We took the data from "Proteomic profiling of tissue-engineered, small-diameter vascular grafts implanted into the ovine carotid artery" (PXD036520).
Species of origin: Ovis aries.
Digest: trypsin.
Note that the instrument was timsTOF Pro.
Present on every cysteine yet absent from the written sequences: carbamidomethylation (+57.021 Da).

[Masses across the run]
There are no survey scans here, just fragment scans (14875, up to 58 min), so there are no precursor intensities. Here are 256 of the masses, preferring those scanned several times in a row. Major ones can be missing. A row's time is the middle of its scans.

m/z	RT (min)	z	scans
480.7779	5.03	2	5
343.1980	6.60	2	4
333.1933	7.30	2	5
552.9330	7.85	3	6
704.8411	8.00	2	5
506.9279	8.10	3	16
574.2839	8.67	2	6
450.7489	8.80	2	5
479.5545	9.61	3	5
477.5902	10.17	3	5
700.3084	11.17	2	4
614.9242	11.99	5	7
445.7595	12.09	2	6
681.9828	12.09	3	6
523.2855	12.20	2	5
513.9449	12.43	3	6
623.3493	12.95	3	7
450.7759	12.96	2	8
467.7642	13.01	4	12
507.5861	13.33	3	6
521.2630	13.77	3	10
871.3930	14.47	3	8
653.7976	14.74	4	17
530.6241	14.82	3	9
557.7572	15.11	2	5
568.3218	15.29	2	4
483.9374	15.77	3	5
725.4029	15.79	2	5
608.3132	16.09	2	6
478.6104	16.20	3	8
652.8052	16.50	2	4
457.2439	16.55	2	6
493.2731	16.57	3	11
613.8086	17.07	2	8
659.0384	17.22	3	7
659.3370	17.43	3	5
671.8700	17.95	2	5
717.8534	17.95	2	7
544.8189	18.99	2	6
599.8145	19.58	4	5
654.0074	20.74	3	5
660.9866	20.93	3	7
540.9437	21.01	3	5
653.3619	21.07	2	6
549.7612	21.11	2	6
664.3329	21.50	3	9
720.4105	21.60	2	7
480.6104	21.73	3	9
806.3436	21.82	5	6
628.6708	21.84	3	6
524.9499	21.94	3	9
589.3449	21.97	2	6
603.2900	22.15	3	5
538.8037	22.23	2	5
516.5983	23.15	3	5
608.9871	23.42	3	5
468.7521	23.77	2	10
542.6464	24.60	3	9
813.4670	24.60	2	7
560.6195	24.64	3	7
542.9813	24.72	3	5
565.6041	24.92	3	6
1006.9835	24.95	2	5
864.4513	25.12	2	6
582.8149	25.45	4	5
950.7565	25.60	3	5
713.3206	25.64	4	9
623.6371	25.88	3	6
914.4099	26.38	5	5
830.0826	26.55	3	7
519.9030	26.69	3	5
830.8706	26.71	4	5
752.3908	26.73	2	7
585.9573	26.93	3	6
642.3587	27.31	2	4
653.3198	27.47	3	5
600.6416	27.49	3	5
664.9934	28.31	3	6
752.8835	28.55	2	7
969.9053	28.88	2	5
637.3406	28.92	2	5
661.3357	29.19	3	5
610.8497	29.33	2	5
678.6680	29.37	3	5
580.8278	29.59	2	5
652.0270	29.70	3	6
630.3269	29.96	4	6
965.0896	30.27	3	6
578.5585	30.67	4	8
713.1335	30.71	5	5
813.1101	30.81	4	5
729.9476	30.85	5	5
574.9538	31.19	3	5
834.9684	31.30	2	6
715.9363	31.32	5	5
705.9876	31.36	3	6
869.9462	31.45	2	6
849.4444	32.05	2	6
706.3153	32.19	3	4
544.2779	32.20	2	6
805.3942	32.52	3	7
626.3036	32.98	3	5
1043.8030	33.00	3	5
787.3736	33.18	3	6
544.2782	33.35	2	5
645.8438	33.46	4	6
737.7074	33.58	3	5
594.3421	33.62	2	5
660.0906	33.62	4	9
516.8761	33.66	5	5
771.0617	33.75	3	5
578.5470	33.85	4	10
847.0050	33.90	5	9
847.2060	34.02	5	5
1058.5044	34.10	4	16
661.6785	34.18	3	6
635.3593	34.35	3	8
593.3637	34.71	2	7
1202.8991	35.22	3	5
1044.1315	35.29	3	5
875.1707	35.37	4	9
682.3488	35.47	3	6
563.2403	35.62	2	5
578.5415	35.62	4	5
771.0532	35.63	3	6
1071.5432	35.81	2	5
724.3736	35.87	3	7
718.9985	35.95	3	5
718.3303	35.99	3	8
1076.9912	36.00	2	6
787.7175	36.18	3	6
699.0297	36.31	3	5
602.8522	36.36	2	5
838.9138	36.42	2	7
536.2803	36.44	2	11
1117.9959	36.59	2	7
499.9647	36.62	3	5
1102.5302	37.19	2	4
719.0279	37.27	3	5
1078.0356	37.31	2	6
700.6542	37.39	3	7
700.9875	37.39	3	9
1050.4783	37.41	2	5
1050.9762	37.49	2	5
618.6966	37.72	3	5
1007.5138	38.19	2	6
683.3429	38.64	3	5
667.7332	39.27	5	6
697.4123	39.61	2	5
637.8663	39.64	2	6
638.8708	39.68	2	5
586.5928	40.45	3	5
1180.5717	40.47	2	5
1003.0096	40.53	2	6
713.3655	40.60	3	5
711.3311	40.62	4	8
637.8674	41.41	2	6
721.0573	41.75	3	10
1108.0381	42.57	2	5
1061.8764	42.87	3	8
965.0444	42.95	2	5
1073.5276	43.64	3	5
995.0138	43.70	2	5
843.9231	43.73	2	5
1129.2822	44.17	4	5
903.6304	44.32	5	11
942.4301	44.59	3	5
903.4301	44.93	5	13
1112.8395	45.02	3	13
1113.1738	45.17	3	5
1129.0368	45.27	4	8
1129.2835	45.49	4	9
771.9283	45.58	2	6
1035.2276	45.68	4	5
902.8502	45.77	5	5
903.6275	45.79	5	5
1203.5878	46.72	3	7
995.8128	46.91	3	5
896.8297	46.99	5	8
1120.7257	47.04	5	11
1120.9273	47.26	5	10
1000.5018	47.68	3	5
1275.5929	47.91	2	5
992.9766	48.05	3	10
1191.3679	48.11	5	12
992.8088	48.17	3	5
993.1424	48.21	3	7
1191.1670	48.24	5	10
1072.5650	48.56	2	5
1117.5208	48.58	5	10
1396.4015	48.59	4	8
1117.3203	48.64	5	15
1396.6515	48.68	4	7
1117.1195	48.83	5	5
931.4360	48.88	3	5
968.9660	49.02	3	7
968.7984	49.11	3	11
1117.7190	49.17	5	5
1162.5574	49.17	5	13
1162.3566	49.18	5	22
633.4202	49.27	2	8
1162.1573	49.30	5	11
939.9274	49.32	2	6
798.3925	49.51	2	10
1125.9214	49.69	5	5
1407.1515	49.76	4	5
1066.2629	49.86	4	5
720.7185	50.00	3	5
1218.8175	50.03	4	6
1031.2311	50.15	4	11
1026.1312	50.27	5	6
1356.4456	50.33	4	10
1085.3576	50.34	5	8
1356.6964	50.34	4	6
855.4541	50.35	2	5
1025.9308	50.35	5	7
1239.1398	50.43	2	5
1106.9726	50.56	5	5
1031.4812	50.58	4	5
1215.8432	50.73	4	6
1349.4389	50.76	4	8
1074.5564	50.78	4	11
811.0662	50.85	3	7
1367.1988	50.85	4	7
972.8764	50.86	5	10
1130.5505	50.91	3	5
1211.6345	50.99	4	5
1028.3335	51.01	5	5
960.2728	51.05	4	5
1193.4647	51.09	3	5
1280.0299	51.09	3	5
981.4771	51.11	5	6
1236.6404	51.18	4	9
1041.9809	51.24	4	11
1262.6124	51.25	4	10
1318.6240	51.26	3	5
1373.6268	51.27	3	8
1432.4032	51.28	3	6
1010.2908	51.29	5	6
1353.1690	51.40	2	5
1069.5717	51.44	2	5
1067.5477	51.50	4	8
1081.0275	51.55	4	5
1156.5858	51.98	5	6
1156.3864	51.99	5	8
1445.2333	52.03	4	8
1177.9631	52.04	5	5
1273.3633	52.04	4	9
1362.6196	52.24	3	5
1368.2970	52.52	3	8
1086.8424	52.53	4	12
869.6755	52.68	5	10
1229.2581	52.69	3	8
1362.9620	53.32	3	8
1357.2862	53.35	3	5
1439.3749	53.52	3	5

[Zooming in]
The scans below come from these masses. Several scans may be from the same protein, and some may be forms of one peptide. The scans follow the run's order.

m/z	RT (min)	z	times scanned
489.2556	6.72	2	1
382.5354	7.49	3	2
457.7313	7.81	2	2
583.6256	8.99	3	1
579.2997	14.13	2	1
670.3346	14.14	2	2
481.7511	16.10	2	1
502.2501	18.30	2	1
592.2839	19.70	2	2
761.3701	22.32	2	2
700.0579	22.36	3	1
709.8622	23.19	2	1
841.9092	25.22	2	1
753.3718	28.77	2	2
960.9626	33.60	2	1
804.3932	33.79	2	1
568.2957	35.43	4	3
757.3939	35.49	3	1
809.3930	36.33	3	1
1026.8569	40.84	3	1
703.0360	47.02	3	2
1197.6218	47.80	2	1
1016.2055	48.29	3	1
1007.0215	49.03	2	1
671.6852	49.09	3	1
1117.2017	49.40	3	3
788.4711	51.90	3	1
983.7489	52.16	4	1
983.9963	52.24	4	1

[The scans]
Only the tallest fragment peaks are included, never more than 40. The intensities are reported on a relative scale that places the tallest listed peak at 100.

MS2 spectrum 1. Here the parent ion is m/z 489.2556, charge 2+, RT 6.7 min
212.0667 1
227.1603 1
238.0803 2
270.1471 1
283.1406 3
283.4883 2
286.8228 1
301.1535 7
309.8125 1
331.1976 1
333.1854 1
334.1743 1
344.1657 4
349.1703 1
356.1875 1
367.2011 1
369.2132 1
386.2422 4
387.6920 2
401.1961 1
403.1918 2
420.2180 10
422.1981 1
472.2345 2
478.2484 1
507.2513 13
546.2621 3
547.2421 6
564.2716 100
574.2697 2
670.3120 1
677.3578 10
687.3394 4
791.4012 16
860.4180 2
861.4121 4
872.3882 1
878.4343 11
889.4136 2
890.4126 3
Suggested sequence: VSNIGSSSAR
Confidence: confident
Protein: Collagen type XIV alpha 1 chain (COL14A1, A0AC11D2D4)
Ions assigned:
333.19 → y3
420.22 → y4
507.25 → y5
564.27 → y6
677.36 → y7
791.40 → y8
878.43 → y9
301.15 → b3
403.19 → y4-17
546.26 → y6-18
547.24 → y6-17
387.69 → y8-17^2
860.42 → y9-18
861.41 → y9-17
283.14 → b3-18

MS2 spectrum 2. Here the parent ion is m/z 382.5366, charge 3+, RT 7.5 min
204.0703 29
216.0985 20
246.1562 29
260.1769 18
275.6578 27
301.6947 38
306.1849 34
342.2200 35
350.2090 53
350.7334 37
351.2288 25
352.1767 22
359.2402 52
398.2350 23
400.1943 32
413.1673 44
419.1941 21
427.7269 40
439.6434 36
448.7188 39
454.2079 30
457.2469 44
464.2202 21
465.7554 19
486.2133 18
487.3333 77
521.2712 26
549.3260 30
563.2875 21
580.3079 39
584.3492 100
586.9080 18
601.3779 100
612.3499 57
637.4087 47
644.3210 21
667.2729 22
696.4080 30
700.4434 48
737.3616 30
Suggested sequence: SQDDVNKIAR
Confidence: confident
Protein: Collagen type XIV alpha 1 chain (COL14A1, A0AC11D2D4)
Ions assigned:
246.16 → y2
359.24 → y3
487.33 → y4
601.38 → y5
700.44 → y6
350.73 → y6^2
465.76 → y8^2
216.10 → b2
342.22 → y3-17
584.35 → y5-17
457.25 → y8-17^2
521.27 → y9-17^2

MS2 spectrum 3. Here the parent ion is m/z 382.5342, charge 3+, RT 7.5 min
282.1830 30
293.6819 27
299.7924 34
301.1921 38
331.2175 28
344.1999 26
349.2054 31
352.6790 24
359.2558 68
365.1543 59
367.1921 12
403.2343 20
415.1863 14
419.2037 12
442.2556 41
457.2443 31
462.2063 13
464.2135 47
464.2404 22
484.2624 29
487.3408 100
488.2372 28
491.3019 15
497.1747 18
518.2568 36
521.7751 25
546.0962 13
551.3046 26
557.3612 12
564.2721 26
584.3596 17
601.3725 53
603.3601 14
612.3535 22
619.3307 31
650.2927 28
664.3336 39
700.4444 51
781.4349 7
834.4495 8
Same precursor as scan 2 and at about the same time. Recurring here: scan 2's y4, y5 and y6.
Suggested sequence: SQDDVNKIAR
Confidence: fairly confident
Protein: Collagen type XIV alpha 1 chain (COL14A1, A0AC11D2D4)
Ions assigned:
487.34 → y4
601.37 → y5
301.19 → y5^2
700.44 → y6
584.36 → y5-17
457.24 → y8-17^2

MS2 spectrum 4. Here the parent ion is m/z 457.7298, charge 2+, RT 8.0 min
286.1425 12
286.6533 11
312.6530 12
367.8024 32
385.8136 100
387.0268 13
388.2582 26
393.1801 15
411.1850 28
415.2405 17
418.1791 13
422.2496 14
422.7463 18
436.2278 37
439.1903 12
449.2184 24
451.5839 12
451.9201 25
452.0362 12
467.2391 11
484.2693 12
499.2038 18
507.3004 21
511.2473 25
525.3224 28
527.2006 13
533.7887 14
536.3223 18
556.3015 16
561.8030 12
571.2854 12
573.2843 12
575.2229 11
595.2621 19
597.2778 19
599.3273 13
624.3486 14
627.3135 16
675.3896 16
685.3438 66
Suggested sequence: [+43.0058]-SVCHLQK
Confidence: leaning
Protein: Annexin A2 (ANXA2, A2SW69), if the peptide is right
Ions assigned:
388.26 → y3
525.32 → y4
685.34 → y5
527.20 → b4
507.30 → y4-18
449.22 → p-17^2

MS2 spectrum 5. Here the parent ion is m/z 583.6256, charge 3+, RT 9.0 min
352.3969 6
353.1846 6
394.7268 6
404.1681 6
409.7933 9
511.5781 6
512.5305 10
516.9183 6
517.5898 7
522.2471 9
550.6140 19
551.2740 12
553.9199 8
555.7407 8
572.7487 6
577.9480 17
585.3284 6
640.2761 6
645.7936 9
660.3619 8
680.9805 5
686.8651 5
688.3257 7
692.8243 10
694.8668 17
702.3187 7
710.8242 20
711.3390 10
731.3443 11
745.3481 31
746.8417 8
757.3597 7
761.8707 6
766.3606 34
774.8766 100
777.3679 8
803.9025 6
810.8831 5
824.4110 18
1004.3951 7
Suggested sequence: TVCSRVEEQDREIK
Confidence: fairly confident
Protein: Collagen type XIV alpha 1 chain (COL14A1, A0AC11D2D4)
Ions assigned:
660.36 → y5
694.87 → y11^2
774.88 → y12^2
516.92 → y12^3
824.41 → y13^2
745.35 → b12^2
766.36 → y12-17^2
577.95 → p-17^3

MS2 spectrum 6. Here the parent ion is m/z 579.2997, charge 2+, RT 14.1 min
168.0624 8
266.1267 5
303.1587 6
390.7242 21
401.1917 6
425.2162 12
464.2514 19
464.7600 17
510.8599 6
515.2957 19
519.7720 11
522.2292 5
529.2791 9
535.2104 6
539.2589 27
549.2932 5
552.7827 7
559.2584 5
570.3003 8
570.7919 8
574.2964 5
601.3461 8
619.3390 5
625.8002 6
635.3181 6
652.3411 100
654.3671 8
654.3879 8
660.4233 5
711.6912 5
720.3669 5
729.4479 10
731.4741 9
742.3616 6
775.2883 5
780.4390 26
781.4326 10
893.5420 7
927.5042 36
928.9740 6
Suggested sequence: TEFKLNSYR
Confidence: confident
Protein: Collagen type XIV alpha 1 chain (COL14A1, A0AC11D2D4)
Ions assigned:
425.22 → y3
539.26 → y4
652.34 → y5
780.44 → y6
390.72 → y6^2
927.50 → y7
464.25 → y7^2
619.34 → b5
522.23 → y4-17
635.32 → y5-17
519.77 → y8-18^2
601.35 → b5-18
570.30 → p-18^2
570.79 → p-17^2

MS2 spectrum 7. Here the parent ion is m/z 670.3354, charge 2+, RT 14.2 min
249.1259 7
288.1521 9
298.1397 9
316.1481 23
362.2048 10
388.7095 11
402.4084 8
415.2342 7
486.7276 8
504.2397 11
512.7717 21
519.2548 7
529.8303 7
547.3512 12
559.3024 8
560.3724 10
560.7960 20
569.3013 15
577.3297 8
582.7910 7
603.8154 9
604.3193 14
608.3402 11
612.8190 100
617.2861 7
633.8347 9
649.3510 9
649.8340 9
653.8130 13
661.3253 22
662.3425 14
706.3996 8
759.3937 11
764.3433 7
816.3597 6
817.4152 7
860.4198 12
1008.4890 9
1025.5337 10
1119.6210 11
Suggested sequence: DSLFTAESGTRR
Confidence: fairly confident
Protein: Collagen type XIV alpha 1 chain (COL14A1, A0AC11D2D4)
Ions assigned:
388.71 → y7^2
512.77 → y9^2
569.30 → y10^2
612.82 → y11^2
316.15 → b3
764.34 → b7
415.23 → y3-17
559.30 → y5-17
860.42 → y8-17
504.24 → y9-17^2
560.80 → y10-17^2
603.82 → y11-18^2
298.14 → b3-18
617.29 → b6-18
288.15 → a3
661.33 → p-18^2
362.20 → int LFT

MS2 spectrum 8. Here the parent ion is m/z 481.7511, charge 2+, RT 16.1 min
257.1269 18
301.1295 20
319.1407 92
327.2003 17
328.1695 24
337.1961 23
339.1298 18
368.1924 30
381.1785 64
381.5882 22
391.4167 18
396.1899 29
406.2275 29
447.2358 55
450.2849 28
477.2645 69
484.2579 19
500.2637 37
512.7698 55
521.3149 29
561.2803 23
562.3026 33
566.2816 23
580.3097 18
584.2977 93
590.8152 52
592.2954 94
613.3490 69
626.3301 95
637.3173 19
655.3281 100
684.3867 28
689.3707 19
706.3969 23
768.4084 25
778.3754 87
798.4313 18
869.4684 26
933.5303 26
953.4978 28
Suggested sequence: LAWDATSAK
Confidence: confident
Protein: Collagen type XIV alpha 1 chain (COL14A1, A0AC11D2D4)
Ions assigned:
406.23 → y4
477.26 → y5
592.30 → y6
778.38 → y7
381.18 → y7-17^2

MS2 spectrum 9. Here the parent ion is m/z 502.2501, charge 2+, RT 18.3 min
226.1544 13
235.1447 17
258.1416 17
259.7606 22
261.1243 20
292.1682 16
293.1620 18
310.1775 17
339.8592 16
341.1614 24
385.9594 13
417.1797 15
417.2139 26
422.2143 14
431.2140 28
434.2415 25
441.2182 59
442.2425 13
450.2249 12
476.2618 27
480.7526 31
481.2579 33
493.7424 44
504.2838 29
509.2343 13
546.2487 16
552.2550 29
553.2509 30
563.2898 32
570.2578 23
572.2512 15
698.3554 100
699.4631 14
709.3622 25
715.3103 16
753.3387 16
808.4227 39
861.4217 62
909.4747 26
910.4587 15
Suggested sequence: [+43.0058]-VYKEMYK
Confidence: fairly confident
Protein: Annexin A2 (ANXA2, A2SW69)
Ions assigned:
310.18 → y2
441.22 → y3
570.26 → y4
698.36 → y5
861.42 → y6
431.21 → y6^2
434.24 → b3
563.29 → b4
292.17 → y2-18
552.26 → y4-18
417.21 → b3-17
493.74 → p-17^2

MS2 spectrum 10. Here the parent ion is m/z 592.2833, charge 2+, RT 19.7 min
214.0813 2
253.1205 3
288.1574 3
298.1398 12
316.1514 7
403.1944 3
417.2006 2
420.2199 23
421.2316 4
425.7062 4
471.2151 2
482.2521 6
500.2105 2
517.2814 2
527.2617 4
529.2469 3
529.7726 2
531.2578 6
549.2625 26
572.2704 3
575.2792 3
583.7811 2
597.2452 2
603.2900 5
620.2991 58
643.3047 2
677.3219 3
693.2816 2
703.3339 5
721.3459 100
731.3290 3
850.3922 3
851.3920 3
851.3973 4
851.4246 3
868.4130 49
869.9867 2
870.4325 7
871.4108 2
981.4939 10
Suggested sequence: DSLFTAESGTR
Confidence: confident
Protein: Collagen type XIV alpha 1 chain (COL14A1, A0AC11D2D4)
Ions assigned:
420.22 → y4
549.26 → y5
620.30 → y6
721.35 → y7
868.41 → y8
981.49 → y9
316.15 → b3
403.19 → y4-17
531.26 → y5-18
703.33 → y7-18
425.71 → y8-18^2
482.25 → y9-18^2
298.14 → b3-18
288.16 → a3

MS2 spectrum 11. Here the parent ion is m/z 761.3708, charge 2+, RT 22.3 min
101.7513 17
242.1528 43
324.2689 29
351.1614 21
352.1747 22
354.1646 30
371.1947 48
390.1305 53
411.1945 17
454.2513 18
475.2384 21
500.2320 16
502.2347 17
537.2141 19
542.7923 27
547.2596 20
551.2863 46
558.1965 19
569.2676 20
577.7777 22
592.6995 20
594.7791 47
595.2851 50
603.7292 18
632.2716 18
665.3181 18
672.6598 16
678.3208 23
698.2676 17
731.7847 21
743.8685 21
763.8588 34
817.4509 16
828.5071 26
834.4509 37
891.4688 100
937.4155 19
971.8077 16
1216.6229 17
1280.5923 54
Suggested sequence: LQEMEGPSVSIM[+15.9949]GK
Confidence: fairly confident
Protein: Collagen type XIV alpha 1 chain (COL14A1, A0AC11D2D4)
Ions assigned:
551.29 → y5
834.45 → y8
891.47 → y9
1280.59 → y12
242.15 → b2
371.19 → b3
502.23 → b4
354.16 → b3-17

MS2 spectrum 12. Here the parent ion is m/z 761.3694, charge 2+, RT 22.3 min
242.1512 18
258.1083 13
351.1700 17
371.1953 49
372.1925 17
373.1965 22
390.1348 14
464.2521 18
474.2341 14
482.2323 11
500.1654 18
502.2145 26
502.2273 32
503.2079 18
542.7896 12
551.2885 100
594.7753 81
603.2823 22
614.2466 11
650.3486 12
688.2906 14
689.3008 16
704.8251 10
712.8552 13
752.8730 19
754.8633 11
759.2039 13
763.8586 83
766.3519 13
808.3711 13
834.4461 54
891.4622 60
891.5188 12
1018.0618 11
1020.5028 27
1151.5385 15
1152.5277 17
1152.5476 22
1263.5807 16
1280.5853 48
Same precursor as scan 11 and at about the same time. The peaks in common include scan 11's b2, b3, b4, y5, y8, y9 and y12.
Suggested sequence: LQEMEGPSVSIM[+15.9949]GK
Confidence: confident
Protein: Collagen type XIV alpha 1 chain (COL14A1, A0AC11D2D4)
Ions assigned:
351.17 → y3
464.25 → y4
551.29 → y5
650.35 → y6
834.45 → y8
891.46 → y9
1020.50 → y10
1151.54 → y11
1280.59 → y12
704.83 → y13^2
242.15 → b2
371.20 → b3
502.23 → b4
688.29 → b6
1263.58 → y12-17
614.25 → b5-17
474.23 → a4
258.11 → int QE
390.13 → int EME

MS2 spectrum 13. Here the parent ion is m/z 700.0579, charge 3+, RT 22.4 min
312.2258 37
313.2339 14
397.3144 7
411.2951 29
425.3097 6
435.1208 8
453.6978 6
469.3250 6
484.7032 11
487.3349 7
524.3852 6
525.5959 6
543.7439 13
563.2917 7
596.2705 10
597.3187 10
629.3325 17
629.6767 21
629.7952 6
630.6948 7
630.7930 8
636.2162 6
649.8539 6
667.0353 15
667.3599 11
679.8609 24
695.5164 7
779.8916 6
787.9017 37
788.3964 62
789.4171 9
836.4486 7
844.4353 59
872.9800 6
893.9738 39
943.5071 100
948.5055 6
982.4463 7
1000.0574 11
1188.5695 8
Suggested sequence: VIVVITDGRSQDDVNKIAR
Confidence: fairly confident
Protein: Collagen type XIV alpha 1 chain (COL14A1, A0AC11D2D4)
Ions assigned:
487.33 → y4
679.86 → y12^2
787.90 → y14^2
844.44 → y15^2
893.97 → y16^2
943.51 → y17^2
1000.06 → y18^2
667.04 → y18^3
312.23 → b3
411.30 → b4
524.39 → b5
469.33 → y4-18
425.31 → int IVVI
788.40 → y14^2 isotope

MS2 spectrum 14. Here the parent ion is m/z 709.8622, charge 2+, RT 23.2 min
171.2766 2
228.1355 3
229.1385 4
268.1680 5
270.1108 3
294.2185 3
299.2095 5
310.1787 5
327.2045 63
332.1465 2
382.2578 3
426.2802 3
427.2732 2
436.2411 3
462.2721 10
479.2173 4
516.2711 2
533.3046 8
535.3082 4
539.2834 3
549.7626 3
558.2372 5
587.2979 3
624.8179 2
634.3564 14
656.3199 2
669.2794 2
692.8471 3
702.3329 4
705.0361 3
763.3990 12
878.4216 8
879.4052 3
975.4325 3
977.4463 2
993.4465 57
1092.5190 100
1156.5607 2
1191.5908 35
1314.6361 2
Suggested sequence: NLVVDDETASSLR
Confidence: confident
Protein: Collagen type XIV alpha 1 chain (COL14A1, A0AC11D2D4)
Ions assigned:
462.27 → y4
533.30 → y5
634.36 → y6
763.40 → y7
878.42 → y8
993.45 → y9
1092.52 → y10
1191.59 → y11
228.14 → b2
327.20 → b3
656.32 → b6
516.27 → y5-17
975.43 → y9-18
587.30 → y11-18^2
310.18 → b3-17
299.21 → a3

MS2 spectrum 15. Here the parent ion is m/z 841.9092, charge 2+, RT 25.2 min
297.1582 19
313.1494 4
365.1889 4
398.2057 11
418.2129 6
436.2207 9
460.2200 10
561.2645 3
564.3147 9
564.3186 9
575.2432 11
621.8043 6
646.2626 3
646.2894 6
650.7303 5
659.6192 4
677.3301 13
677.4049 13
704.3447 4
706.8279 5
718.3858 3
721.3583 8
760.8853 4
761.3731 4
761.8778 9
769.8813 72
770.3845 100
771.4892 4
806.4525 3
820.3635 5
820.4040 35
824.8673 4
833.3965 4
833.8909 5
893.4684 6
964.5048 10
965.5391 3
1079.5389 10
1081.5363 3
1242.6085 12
Suggested sequence: [+43.0058]-TPAQYDASELKASMK
Confidence: fairly confident
Protein: Annexin A2 (ANXA2, A2SW69)
Ions assigned:
365.19 → y3
436.22 → y4
564.32 → y5
677.40 → y6
806.45 → y7
893.47 → y8
964.50 → y9
1079.54 → y10
1242.61 → y11
621.80 → y11^2
721.36 → y13^2
769.88 → y14^2
313.15 → b3
418.21 → y4-18
677.33 → y12-17^2
760.89 → y14-18^2
761.37 → y14-17^2
833.40 → p-17^2
297.16 → int PAQ
460.22 → int PAQY
575.24 → int PAQYD
770.38 → y14^2 isotope
833.89 → p-17^2 isotope

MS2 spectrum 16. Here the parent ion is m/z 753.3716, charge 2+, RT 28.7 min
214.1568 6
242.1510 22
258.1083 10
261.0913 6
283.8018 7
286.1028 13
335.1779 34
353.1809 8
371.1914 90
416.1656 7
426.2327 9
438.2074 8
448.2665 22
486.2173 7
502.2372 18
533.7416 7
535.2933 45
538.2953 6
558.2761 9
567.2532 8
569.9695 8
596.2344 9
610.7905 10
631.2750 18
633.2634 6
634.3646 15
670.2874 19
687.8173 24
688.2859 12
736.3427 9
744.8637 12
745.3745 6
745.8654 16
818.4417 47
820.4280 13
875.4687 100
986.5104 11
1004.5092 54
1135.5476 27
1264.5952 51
Relative to scan 12, this peptide measures about 16.00 Da lighter. The peaks in common include that scan's b2, b3, b4 and b6. Moved by the same mass: scan 12's y3 to 335.18, y4 to 448.27, y5 to 535.29, y6 to 634.36, y8 to 818.44.
Suggested sequence: LQEMEGPSVSIMGK
Confidence: confident
Protein: Collagen type XIV alpha 1 chain (COL14A1, A0AC11D2D4)
Ions assigned:
335.18 → y3
448.27 → y4
535.29 → y5
634.36 → y6
818.44 → y8
875.47 → y9
1004.51 → y10
1135.55 → y11
1264.60 → y12
242.15 → b2
371.19 → b3
502.24 → b4
631.28 → b5
688.29 → b6
986.51 → y10-18
687.82 → y13-18^2
353.18 → b3-18
670.29 → b6-18
214.16 → a2
744.86 → p-17^2
258.11 → int QE
261.09 → int EM

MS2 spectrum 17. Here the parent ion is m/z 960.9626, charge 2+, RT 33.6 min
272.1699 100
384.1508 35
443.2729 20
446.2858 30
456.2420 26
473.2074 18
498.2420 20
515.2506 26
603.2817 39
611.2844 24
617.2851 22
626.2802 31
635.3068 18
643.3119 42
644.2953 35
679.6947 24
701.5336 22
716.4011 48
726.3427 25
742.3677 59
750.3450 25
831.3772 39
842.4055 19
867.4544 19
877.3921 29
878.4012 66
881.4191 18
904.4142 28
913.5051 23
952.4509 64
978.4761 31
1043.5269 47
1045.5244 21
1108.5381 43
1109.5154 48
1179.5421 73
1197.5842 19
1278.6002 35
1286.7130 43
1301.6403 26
Suggested sequence: IGADGTQVAMVQFTDDPR
Confidence: fairly confident
Protein: Collagen type XIV alpha 1 chain (COL14A1, A0AC11D2D4)
Ions assigned:
272.17 → y2
603.28 → y5
750.35 → y6
878.40 → y7
1179.54 → y10
1278.60 → y11
904.41 → y17^2
515.25 → b6
643.31 → b7
742.37 → b8
1043.53 → b11
831.38 → y15-18^2
626.28 → b7-17
1301.64 → b13-17
952.45 → p-17^2

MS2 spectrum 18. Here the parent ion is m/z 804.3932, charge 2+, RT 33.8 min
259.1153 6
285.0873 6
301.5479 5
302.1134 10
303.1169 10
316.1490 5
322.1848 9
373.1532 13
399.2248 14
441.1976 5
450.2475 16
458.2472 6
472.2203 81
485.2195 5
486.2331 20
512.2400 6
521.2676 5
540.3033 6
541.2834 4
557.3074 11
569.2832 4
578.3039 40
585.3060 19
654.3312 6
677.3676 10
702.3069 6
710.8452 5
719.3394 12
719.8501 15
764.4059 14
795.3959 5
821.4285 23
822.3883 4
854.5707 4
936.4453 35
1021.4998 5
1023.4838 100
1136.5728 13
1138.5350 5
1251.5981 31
Suggested sequence: VAWDISDGSVQQFR
Confidence: confident
Protein: Collagen type XIV alpha 1 chain (COL14A1, A0AC11D2D4)
Ions assigned:
322.18 → y2
450.25 → y3
578.30 → y4
677.37 → y5
764.41 → y6
821.43 → y7
936.45 → y8
1023.48 → y9
512.24 → y9^2
1136.57 → y10
1251.60 → y11
719.34 → y12^2
472.22 → b4
585.31 → b5
654.33 → b6-18
557.31 → a5
795.40 → p-18^2
302.11 → int WD
316.15 → int DIS
373.15 → int AWD
486.23 → int AWDI

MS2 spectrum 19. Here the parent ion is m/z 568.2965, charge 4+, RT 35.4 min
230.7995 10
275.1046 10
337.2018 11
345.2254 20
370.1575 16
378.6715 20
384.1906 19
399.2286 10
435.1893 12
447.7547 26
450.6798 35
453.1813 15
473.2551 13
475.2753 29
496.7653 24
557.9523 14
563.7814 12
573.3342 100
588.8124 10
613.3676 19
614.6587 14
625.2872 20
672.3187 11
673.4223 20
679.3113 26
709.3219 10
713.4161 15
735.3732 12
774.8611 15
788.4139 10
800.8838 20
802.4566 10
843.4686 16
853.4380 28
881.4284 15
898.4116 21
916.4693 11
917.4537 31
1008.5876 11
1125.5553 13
Suggested sequence: IEWHLNAFNTKDEVVEAVR
Confidence: fairly confident
Protein: Collagen type XIV alpha 1 chain (COL14A1, A0AC11D2D4)
Ions assigned:
345.23 → y3
573.33 → y5
916.47 → y8
614.66 → y16^3
1125.56 → b9
735.37 → b12^2
563.78 → p-18^4
399.23 → int VVEA

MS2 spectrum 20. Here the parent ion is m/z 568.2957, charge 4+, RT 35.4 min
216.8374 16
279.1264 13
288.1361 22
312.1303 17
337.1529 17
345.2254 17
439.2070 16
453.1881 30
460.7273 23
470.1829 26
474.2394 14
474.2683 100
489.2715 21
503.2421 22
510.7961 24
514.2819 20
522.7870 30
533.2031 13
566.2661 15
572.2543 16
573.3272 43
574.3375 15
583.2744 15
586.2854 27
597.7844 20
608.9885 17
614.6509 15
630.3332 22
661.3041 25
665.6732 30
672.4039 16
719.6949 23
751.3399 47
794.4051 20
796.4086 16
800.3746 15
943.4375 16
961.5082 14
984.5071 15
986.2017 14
Same precursor as scan 19 and at about the same time. Recurring here: scan 19's y3, y5 and y16^3.
Suggested sequence: IEWHLNAFNTKDEVVEAVR
Confidence: confident
Protein: Collagen type XIV alpha 1 chain (COL14A1, A0AC11D2D4)
Ions assigned:
345.23 → y3
474.27 → y4
573.33 → y5
672.40 → y6
522.79 → y9^2
630.33 → y11^2
796.41 → y14^2
614.65 → y16^3
719.69 → y18^3
566.27 → b4
514.28 → y9-17^2
453.19 → int EWH

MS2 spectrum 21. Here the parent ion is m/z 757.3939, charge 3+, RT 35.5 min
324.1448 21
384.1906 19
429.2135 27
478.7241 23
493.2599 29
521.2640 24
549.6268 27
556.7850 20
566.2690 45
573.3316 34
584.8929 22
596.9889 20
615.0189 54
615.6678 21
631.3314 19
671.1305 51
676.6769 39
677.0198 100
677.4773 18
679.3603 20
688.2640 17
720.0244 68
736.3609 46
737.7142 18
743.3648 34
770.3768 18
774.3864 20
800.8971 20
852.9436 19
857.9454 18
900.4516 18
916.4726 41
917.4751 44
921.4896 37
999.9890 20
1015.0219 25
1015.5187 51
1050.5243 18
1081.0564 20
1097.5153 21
Suggested sequence: IEWHLNAFNTKDEVVEAVR
Confidence: fairly confident
Protein: Collagen type XIV alpha 1 chain (COL14A1, A0AC11D2D4)
Ions assigned:
573.33 → y5
916.47 → y8
852.94 → y15^2
921.49 → y16^2
676.68 → y17^3
429.21 → b3
566.27 → b4
679.36 → b5
917.48 → y8 isotope

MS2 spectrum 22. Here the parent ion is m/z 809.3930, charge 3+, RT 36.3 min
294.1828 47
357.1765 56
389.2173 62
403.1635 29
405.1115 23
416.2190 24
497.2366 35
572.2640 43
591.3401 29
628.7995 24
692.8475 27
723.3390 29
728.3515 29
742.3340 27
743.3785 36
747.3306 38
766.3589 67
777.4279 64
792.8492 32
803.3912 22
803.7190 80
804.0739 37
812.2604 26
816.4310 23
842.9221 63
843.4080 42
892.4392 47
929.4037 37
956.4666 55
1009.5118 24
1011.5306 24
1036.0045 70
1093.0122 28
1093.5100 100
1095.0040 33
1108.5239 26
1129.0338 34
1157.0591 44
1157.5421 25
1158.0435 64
Against scan 17, this peptide measures about 505.25 Da heavier. Shifted by that mass, divided by the ion's charge: scan 17's y2 to 777.43 (y6 here), y5 to 1108.52 (y9 here), y17^2 to 1157.06 (y21^2 here).
Suggested sequence: IGADGTQVAMVQFTDDPRTEFK
Confidence: fairly confident
Protein: Collagen type XIV alpha 1 chain (COL14A1, A0AC11D2D4)
Ions assigned:
294.18 → y2
777.43 → y6
389.22 → y6^2
892.44 → y7
1108.52 → y9
956.47 → y16^2
1093.01 → y19^2
1157.06 → y21^2
357.18 → b4
497.24 → b6-18
803.39 → p-18^3
803.72 → p-17^3

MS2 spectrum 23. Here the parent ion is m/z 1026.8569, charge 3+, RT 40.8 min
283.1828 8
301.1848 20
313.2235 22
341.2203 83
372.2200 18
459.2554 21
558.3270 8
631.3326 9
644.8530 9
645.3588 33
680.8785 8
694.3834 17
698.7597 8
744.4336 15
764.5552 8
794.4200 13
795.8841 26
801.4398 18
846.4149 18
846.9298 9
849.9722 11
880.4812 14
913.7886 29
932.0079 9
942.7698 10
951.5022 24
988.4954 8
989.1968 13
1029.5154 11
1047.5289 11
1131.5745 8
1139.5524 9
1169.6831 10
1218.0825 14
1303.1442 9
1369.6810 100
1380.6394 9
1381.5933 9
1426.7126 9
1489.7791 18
Suggested sequence: NLLPETEYKVTVTPIYDDGEGVSVSAPGK
Confidence: fairly confident
Protein: Collagen type XIV alpha 1 chain (COL14A1, A0AC11D2D4)
Ions assigned:
301.18 → y3
372.22 → y4
459.26 → y5
558.33 → y6
645.36 → y7
744.43 → y8
801.44 → y9
1380.64 → y14
795.88 → y16^2
846.41 → y17^2
1369.68 → y26^2
341.22 → b3
644.85 → b11^2
694.38 → b12^2
849.97 → b15^2
1139.55 → b20^2
313.22 → a3

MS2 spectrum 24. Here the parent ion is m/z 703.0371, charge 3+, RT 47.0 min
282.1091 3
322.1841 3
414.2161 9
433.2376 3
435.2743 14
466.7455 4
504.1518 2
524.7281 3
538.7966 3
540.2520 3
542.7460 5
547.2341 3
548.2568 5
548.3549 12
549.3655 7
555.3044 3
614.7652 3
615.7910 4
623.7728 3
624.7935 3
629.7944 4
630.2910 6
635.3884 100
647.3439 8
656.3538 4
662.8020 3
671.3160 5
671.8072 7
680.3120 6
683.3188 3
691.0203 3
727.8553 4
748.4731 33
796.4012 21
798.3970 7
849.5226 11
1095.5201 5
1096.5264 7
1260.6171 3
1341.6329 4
Suggested sequence: YLHPDGLPSDYTISILFR
Confidence: confident
Protein: Collagen type XIV alpha 1 chain (COL14A1, A0AC11D2D4)
Ions assigned:
322.18 → y2
435.27 → y3
548.35 → y4
635.39 → y5
748.47 → y6
849.52 → y7
656.35 → y11^2
414.22 → b3
683.32 → b6
796.40 → b7
1095.52 → b10
548.26 → b10^2
629.79 → b11^2
680.31 → b12^2
555.30 → y9-18^2
647.34 → y11-18^2
1341.63 → b12-18
671.32 → b12-18^2
727.86 → b13-18^2
630.29 → b11^2 isotope

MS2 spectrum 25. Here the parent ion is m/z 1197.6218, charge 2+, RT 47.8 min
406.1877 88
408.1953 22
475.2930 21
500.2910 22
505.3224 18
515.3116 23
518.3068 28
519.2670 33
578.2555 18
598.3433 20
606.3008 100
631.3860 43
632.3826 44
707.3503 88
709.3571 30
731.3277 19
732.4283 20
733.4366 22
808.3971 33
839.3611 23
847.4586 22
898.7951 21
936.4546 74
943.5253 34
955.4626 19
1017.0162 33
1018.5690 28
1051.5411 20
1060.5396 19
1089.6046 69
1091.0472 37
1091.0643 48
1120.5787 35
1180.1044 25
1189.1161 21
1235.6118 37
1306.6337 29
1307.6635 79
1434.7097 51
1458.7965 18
Suggested sequence: TLFLGVTDLQADAIQTTSLCAR
Confidence: confident
Protein: Collagen type XIV alpha 1 chain (COL14A1, A0AC11D2D4)
Ions assigned:
406.19 → y3
519.27 → y4
606.30 → y5
707.35 → y6
808.40 → y7
936.45 → y8
1120.58 → y10
1235.61 → y11
1306.63 → y12
1434.71 → y13
1017.02 → y19^2
475.29 → b4
631.39 → b6
732.43 → b7
847.46 → b8
1458.80 → b14
1189.12 → p-17^2

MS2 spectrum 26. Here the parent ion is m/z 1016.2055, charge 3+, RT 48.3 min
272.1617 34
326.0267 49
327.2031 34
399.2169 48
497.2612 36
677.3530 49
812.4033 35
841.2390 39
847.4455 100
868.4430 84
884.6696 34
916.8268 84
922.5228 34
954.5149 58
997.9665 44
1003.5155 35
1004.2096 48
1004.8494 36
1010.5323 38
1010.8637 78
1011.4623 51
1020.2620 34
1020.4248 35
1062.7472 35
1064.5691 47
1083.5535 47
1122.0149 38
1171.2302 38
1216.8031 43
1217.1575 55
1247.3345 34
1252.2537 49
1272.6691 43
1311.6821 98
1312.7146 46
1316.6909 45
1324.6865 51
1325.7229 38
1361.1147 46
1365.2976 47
Suggested sequence: DALVSQPTKYLHPDGLPSDYTISILFR
Confidence: tentative
Protein: Collagen type XIV alpha 1 chain (COL14A1, A0AC11D2D4), if the peptide is right
Ions assigned:
1311.68 → y11
847.45 → y15^2
1217.16 → y21^2
1324.69 → y23^2
399.22 → b4
812.40 → b8
677.35 → b12^2
868.44 → b16^2
1272.67 → y22-17^2
272.16 → a3
1010.53 → p-17^3
1010.86 → p-17^3 isotope

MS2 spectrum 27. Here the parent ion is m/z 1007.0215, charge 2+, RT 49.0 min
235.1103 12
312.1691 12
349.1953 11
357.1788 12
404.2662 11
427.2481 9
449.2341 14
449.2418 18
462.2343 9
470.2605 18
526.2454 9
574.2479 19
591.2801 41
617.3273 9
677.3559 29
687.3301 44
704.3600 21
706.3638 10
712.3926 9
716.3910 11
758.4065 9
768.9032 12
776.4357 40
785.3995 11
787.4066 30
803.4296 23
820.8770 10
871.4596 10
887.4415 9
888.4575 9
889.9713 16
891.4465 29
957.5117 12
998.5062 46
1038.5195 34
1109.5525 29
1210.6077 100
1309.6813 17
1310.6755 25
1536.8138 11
Suggested sequence: SFLENLVTAFDVGSEKTR
Confidence: confident
Protein: Collagen type XIV alpha 1 chain (COL14A1, A0AC11D2D4)
Ions assigned:
404.27 → y3
677.36 → y6
776.44 → y7
891.45 → y8
1038.52 → y9
1109.55 → y10
1210.61 → y11
1309.68 → y12
1536.81 → y14
768.90 → y14^2
889.97 → y16^2
235.11 → b2
591.28 → b5
704.36 → b6
803.43 → b7
758.41 → y7-18
574.25 → b5-17
687.33 → b6-17
887.44 → b8-17
957.51 → b9-18
998.51 → p-17^2
357.18 → int LEN
470.26 → int LENL
1310.68 → y12 isotope

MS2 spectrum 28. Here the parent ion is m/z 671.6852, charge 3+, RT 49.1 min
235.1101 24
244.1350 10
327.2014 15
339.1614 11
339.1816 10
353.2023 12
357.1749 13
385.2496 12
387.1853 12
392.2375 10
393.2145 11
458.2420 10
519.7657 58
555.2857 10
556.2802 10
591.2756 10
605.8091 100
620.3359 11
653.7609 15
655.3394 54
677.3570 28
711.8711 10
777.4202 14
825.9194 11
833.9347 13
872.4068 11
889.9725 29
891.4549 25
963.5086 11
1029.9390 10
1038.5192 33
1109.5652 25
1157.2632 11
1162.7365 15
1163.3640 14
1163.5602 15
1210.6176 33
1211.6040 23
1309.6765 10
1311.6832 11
Same neutral mass as scan 27, at another charge and at about the same time. Recurring here: scan 27's b5, y6, y8, y9, y10, y11, y12 and y16^2.
Suggested sequence: SFLENLVTAFDVGSEKTR
Confidence: confident
Protein: Collagen type XIV alpha 1 chain (COL14A1, A0AC11D2D4)
Ions assigned:
620.34 → y5
677.36 → y6
339.18 → y6^2
891.45 → y8
1038.52 → y9
519.77 → y9^2
1109.57 → y10
555.29 → y10^2
1210.62 → y11
605.81 → y11^2
1309.68 → y12
655.34 → y12^2
711.87 → y13^2
889.97 → y16^2
963.51 → y17^2
235.11 → b2
591.28 → b5
327.20 → int NLV
357.17 → int LEN

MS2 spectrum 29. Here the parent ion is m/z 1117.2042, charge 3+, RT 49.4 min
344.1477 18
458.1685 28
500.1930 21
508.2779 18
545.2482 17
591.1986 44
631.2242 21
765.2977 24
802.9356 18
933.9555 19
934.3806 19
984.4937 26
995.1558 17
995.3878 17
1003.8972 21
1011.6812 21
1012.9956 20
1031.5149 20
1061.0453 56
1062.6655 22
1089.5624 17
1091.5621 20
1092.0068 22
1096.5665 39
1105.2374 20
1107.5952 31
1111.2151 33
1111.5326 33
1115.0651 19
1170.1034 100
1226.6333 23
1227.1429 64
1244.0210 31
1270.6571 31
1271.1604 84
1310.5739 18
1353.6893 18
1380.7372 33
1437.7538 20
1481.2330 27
Suggested sequence: EMQSDGYSIFAVGVADADYSELVSIGSKPSAR
Confidence: tentative
Protein: Collagen type XIV alpha 1 chain (COL14A1, A0AC11D2D4), if the peptide is right
Ions assigned:
1061.05 → y21^2
1096.57 → y22^2
1170.10 → y23^2
1226.63 → y24^2
1481.23 → y29^2
591.20 → b5
458.17 → b4-18
1310.57 → b12-18
1111.22 → p-18^3
1111.53 → p-17^3
1227.14 → y24^2 isotope

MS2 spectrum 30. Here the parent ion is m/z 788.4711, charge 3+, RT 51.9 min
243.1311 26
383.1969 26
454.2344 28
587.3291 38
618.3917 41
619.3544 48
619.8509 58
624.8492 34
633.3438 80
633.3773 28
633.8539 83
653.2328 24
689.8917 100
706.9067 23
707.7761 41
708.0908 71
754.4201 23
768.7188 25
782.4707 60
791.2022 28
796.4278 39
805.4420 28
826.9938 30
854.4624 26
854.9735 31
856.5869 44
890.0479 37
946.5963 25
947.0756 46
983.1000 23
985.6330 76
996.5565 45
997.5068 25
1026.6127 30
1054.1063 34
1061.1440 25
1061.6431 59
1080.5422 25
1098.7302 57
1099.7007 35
Suggested sequence: ELASALKSALSGHLETVILGLLK
Confidence: fairly confident
Protein: Annexin A2 (ANXA2, A2SW69)
Ions assigned:
856.59 → y8
985.63 → y9
1098.73 → y10
618.39 → y11^2
782.47 → y15^2
890.05 → y17^2
946.60 → y18^2
1061.14 → y21^2
243.13 → b2
633.34 → b13^2
689.89 → b14^2
754.42 → b15^2
854.46 → b17^2
383.20 → b4-18
454.23 → b5-18
796.43 → b16-17^2
1061.64 → y21^2 isotope

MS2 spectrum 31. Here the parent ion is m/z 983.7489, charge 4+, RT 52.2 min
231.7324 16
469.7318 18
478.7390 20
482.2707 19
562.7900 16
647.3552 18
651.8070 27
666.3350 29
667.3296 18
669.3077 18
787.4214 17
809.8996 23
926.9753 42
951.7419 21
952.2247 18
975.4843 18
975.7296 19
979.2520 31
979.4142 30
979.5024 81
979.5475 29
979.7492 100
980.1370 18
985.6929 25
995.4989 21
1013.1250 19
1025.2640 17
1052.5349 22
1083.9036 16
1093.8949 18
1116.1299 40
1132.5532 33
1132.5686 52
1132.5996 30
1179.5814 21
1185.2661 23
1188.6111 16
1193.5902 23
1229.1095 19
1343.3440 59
Suggested sequence: EVKGDLENAFLNLVQCIQNKPLYFADRLYDSMK
Confidence: tentative
Protein: Annexin A2 (ANXA2, A2SW69), if the peptide is right
Ions assigned:
809.90 → y13^2
478.74 → b9^2
469.73 → b9-18^2
979.25 → p-18^4
979.50 → p-17^4
979.75 → p-17^4 isotope

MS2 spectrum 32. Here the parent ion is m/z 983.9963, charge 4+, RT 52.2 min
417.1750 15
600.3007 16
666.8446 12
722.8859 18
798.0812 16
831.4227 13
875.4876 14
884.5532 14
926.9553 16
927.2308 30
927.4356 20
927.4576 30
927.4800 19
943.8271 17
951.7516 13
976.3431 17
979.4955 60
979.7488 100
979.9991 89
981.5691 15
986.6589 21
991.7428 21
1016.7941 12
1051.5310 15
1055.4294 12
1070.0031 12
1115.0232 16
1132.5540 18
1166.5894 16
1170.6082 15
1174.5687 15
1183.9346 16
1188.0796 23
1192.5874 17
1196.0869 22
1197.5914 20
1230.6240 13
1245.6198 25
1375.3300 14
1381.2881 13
Suggested sequence: unidentified

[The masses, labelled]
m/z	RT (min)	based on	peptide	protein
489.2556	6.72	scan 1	VSNIGSSSAR	COL14A1
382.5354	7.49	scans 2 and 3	SQDDVNKIAR	COL14A1
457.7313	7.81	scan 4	[+43.0058]-SVCHLQK (uncertain)	ANXA2, if the peptide is right
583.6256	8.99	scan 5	TVCSRVEEQDREIK	COL14A1
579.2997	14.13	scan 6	TEFKLNSYR	COL14A1
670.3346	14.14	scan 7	DSLFTAESGTRR	COL14A1
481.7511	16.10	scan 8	LAWDATSAK	COL14A1
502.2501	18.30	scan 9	[+43.0058]-VYKEMYK	ANXA2
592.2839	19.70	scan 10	DSLFTAESGTR	COL14A1
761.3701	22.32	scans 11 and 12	LQEMEGPSVSIM[+15.9949]GK	COL14A1
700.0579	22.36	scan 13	VIVVITDGRSQDDVNKIAR	COL14A1
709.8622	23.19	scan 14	NLVVDDETASSLR	COL14A1
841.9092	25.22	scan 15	[+43.0058]-TPAQYDASELKASMK	ANXA2
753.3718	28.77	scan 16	LQEMEGPSVSIMGK	COL14A1
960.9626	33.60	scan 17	IGADGTQVAMVQFTDDPR	COL14A1
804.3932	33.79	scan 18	VAWDISDGSVQQFR	COL14A1
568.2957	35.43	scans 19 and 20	IEWHLNAFNTKDEVVEAVR	COL14A1
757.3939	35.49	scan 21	IEWHLNAFNTKDEVVEAVR	COL14A1
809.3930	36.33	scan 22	IGADGTQVAMVQFTDDPRTEFK	COL14A1
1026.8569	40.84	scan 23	NLLPETEYKVTVTPIYDDGEGVSVSAPGK	COL14A1
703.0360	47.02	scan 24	YLHPDGLPSDYTISILFR	COL14A1
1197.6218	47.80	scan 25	TLFLGVTDLQADAIQTTSLCAR	COL14A1
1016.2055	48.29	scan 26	DALVSQPTKYLHPDGLPSDYTISILFR (uncertain)	COL14A1, if the peptide is right
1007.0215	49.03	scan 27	SFLENLVTAFDVGSEKTR	COL14A1
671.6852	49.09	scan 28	SFLENLVTAFDVGSEKTR	COL14A1
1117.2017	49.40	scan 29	EMQSDGYSIFAVGVADADYSELVSIGSKPSAR (uncertain)	COL14A1, if the peptide is right
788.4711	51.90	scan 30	ELASALKSALSGHLETVILGLLK	ANXA2
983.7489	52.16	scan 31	EVKGDLENAFLNLVQCIQNKPLYFADRLYDSMK (uncertain)	ANXA2, if the peptide is right
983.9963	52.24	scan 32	no label	-

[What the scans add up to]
- Scans 1, 2, 3, 5, 6, 7, 8, 10, 11, 12, 13, 14, 16, 17, 18, 19, 20, 21, 22, 23, 24, 25, 27 and 28: 18 peptides of Collagen type XIV alpha 1 chain (COL14A1, A0AC11D2D4). These scans cover residues 187-204, 216-234, 341-354, 551-569, 749-775, 806-834, 926-947, 1000-1013, 1074-1100, 1130-1141, 1146-1164 and 1285-1302 of its 1887 residues. Scans 26 and 29 may belong here too.
- Scans 9, 15 and 30: 3 peptides of Annexin A2 (ANXA2, A2SW69). These scans cover residues 82-119 and 146-152 of its 339 residues. Scans 4 and 31 may belong here too.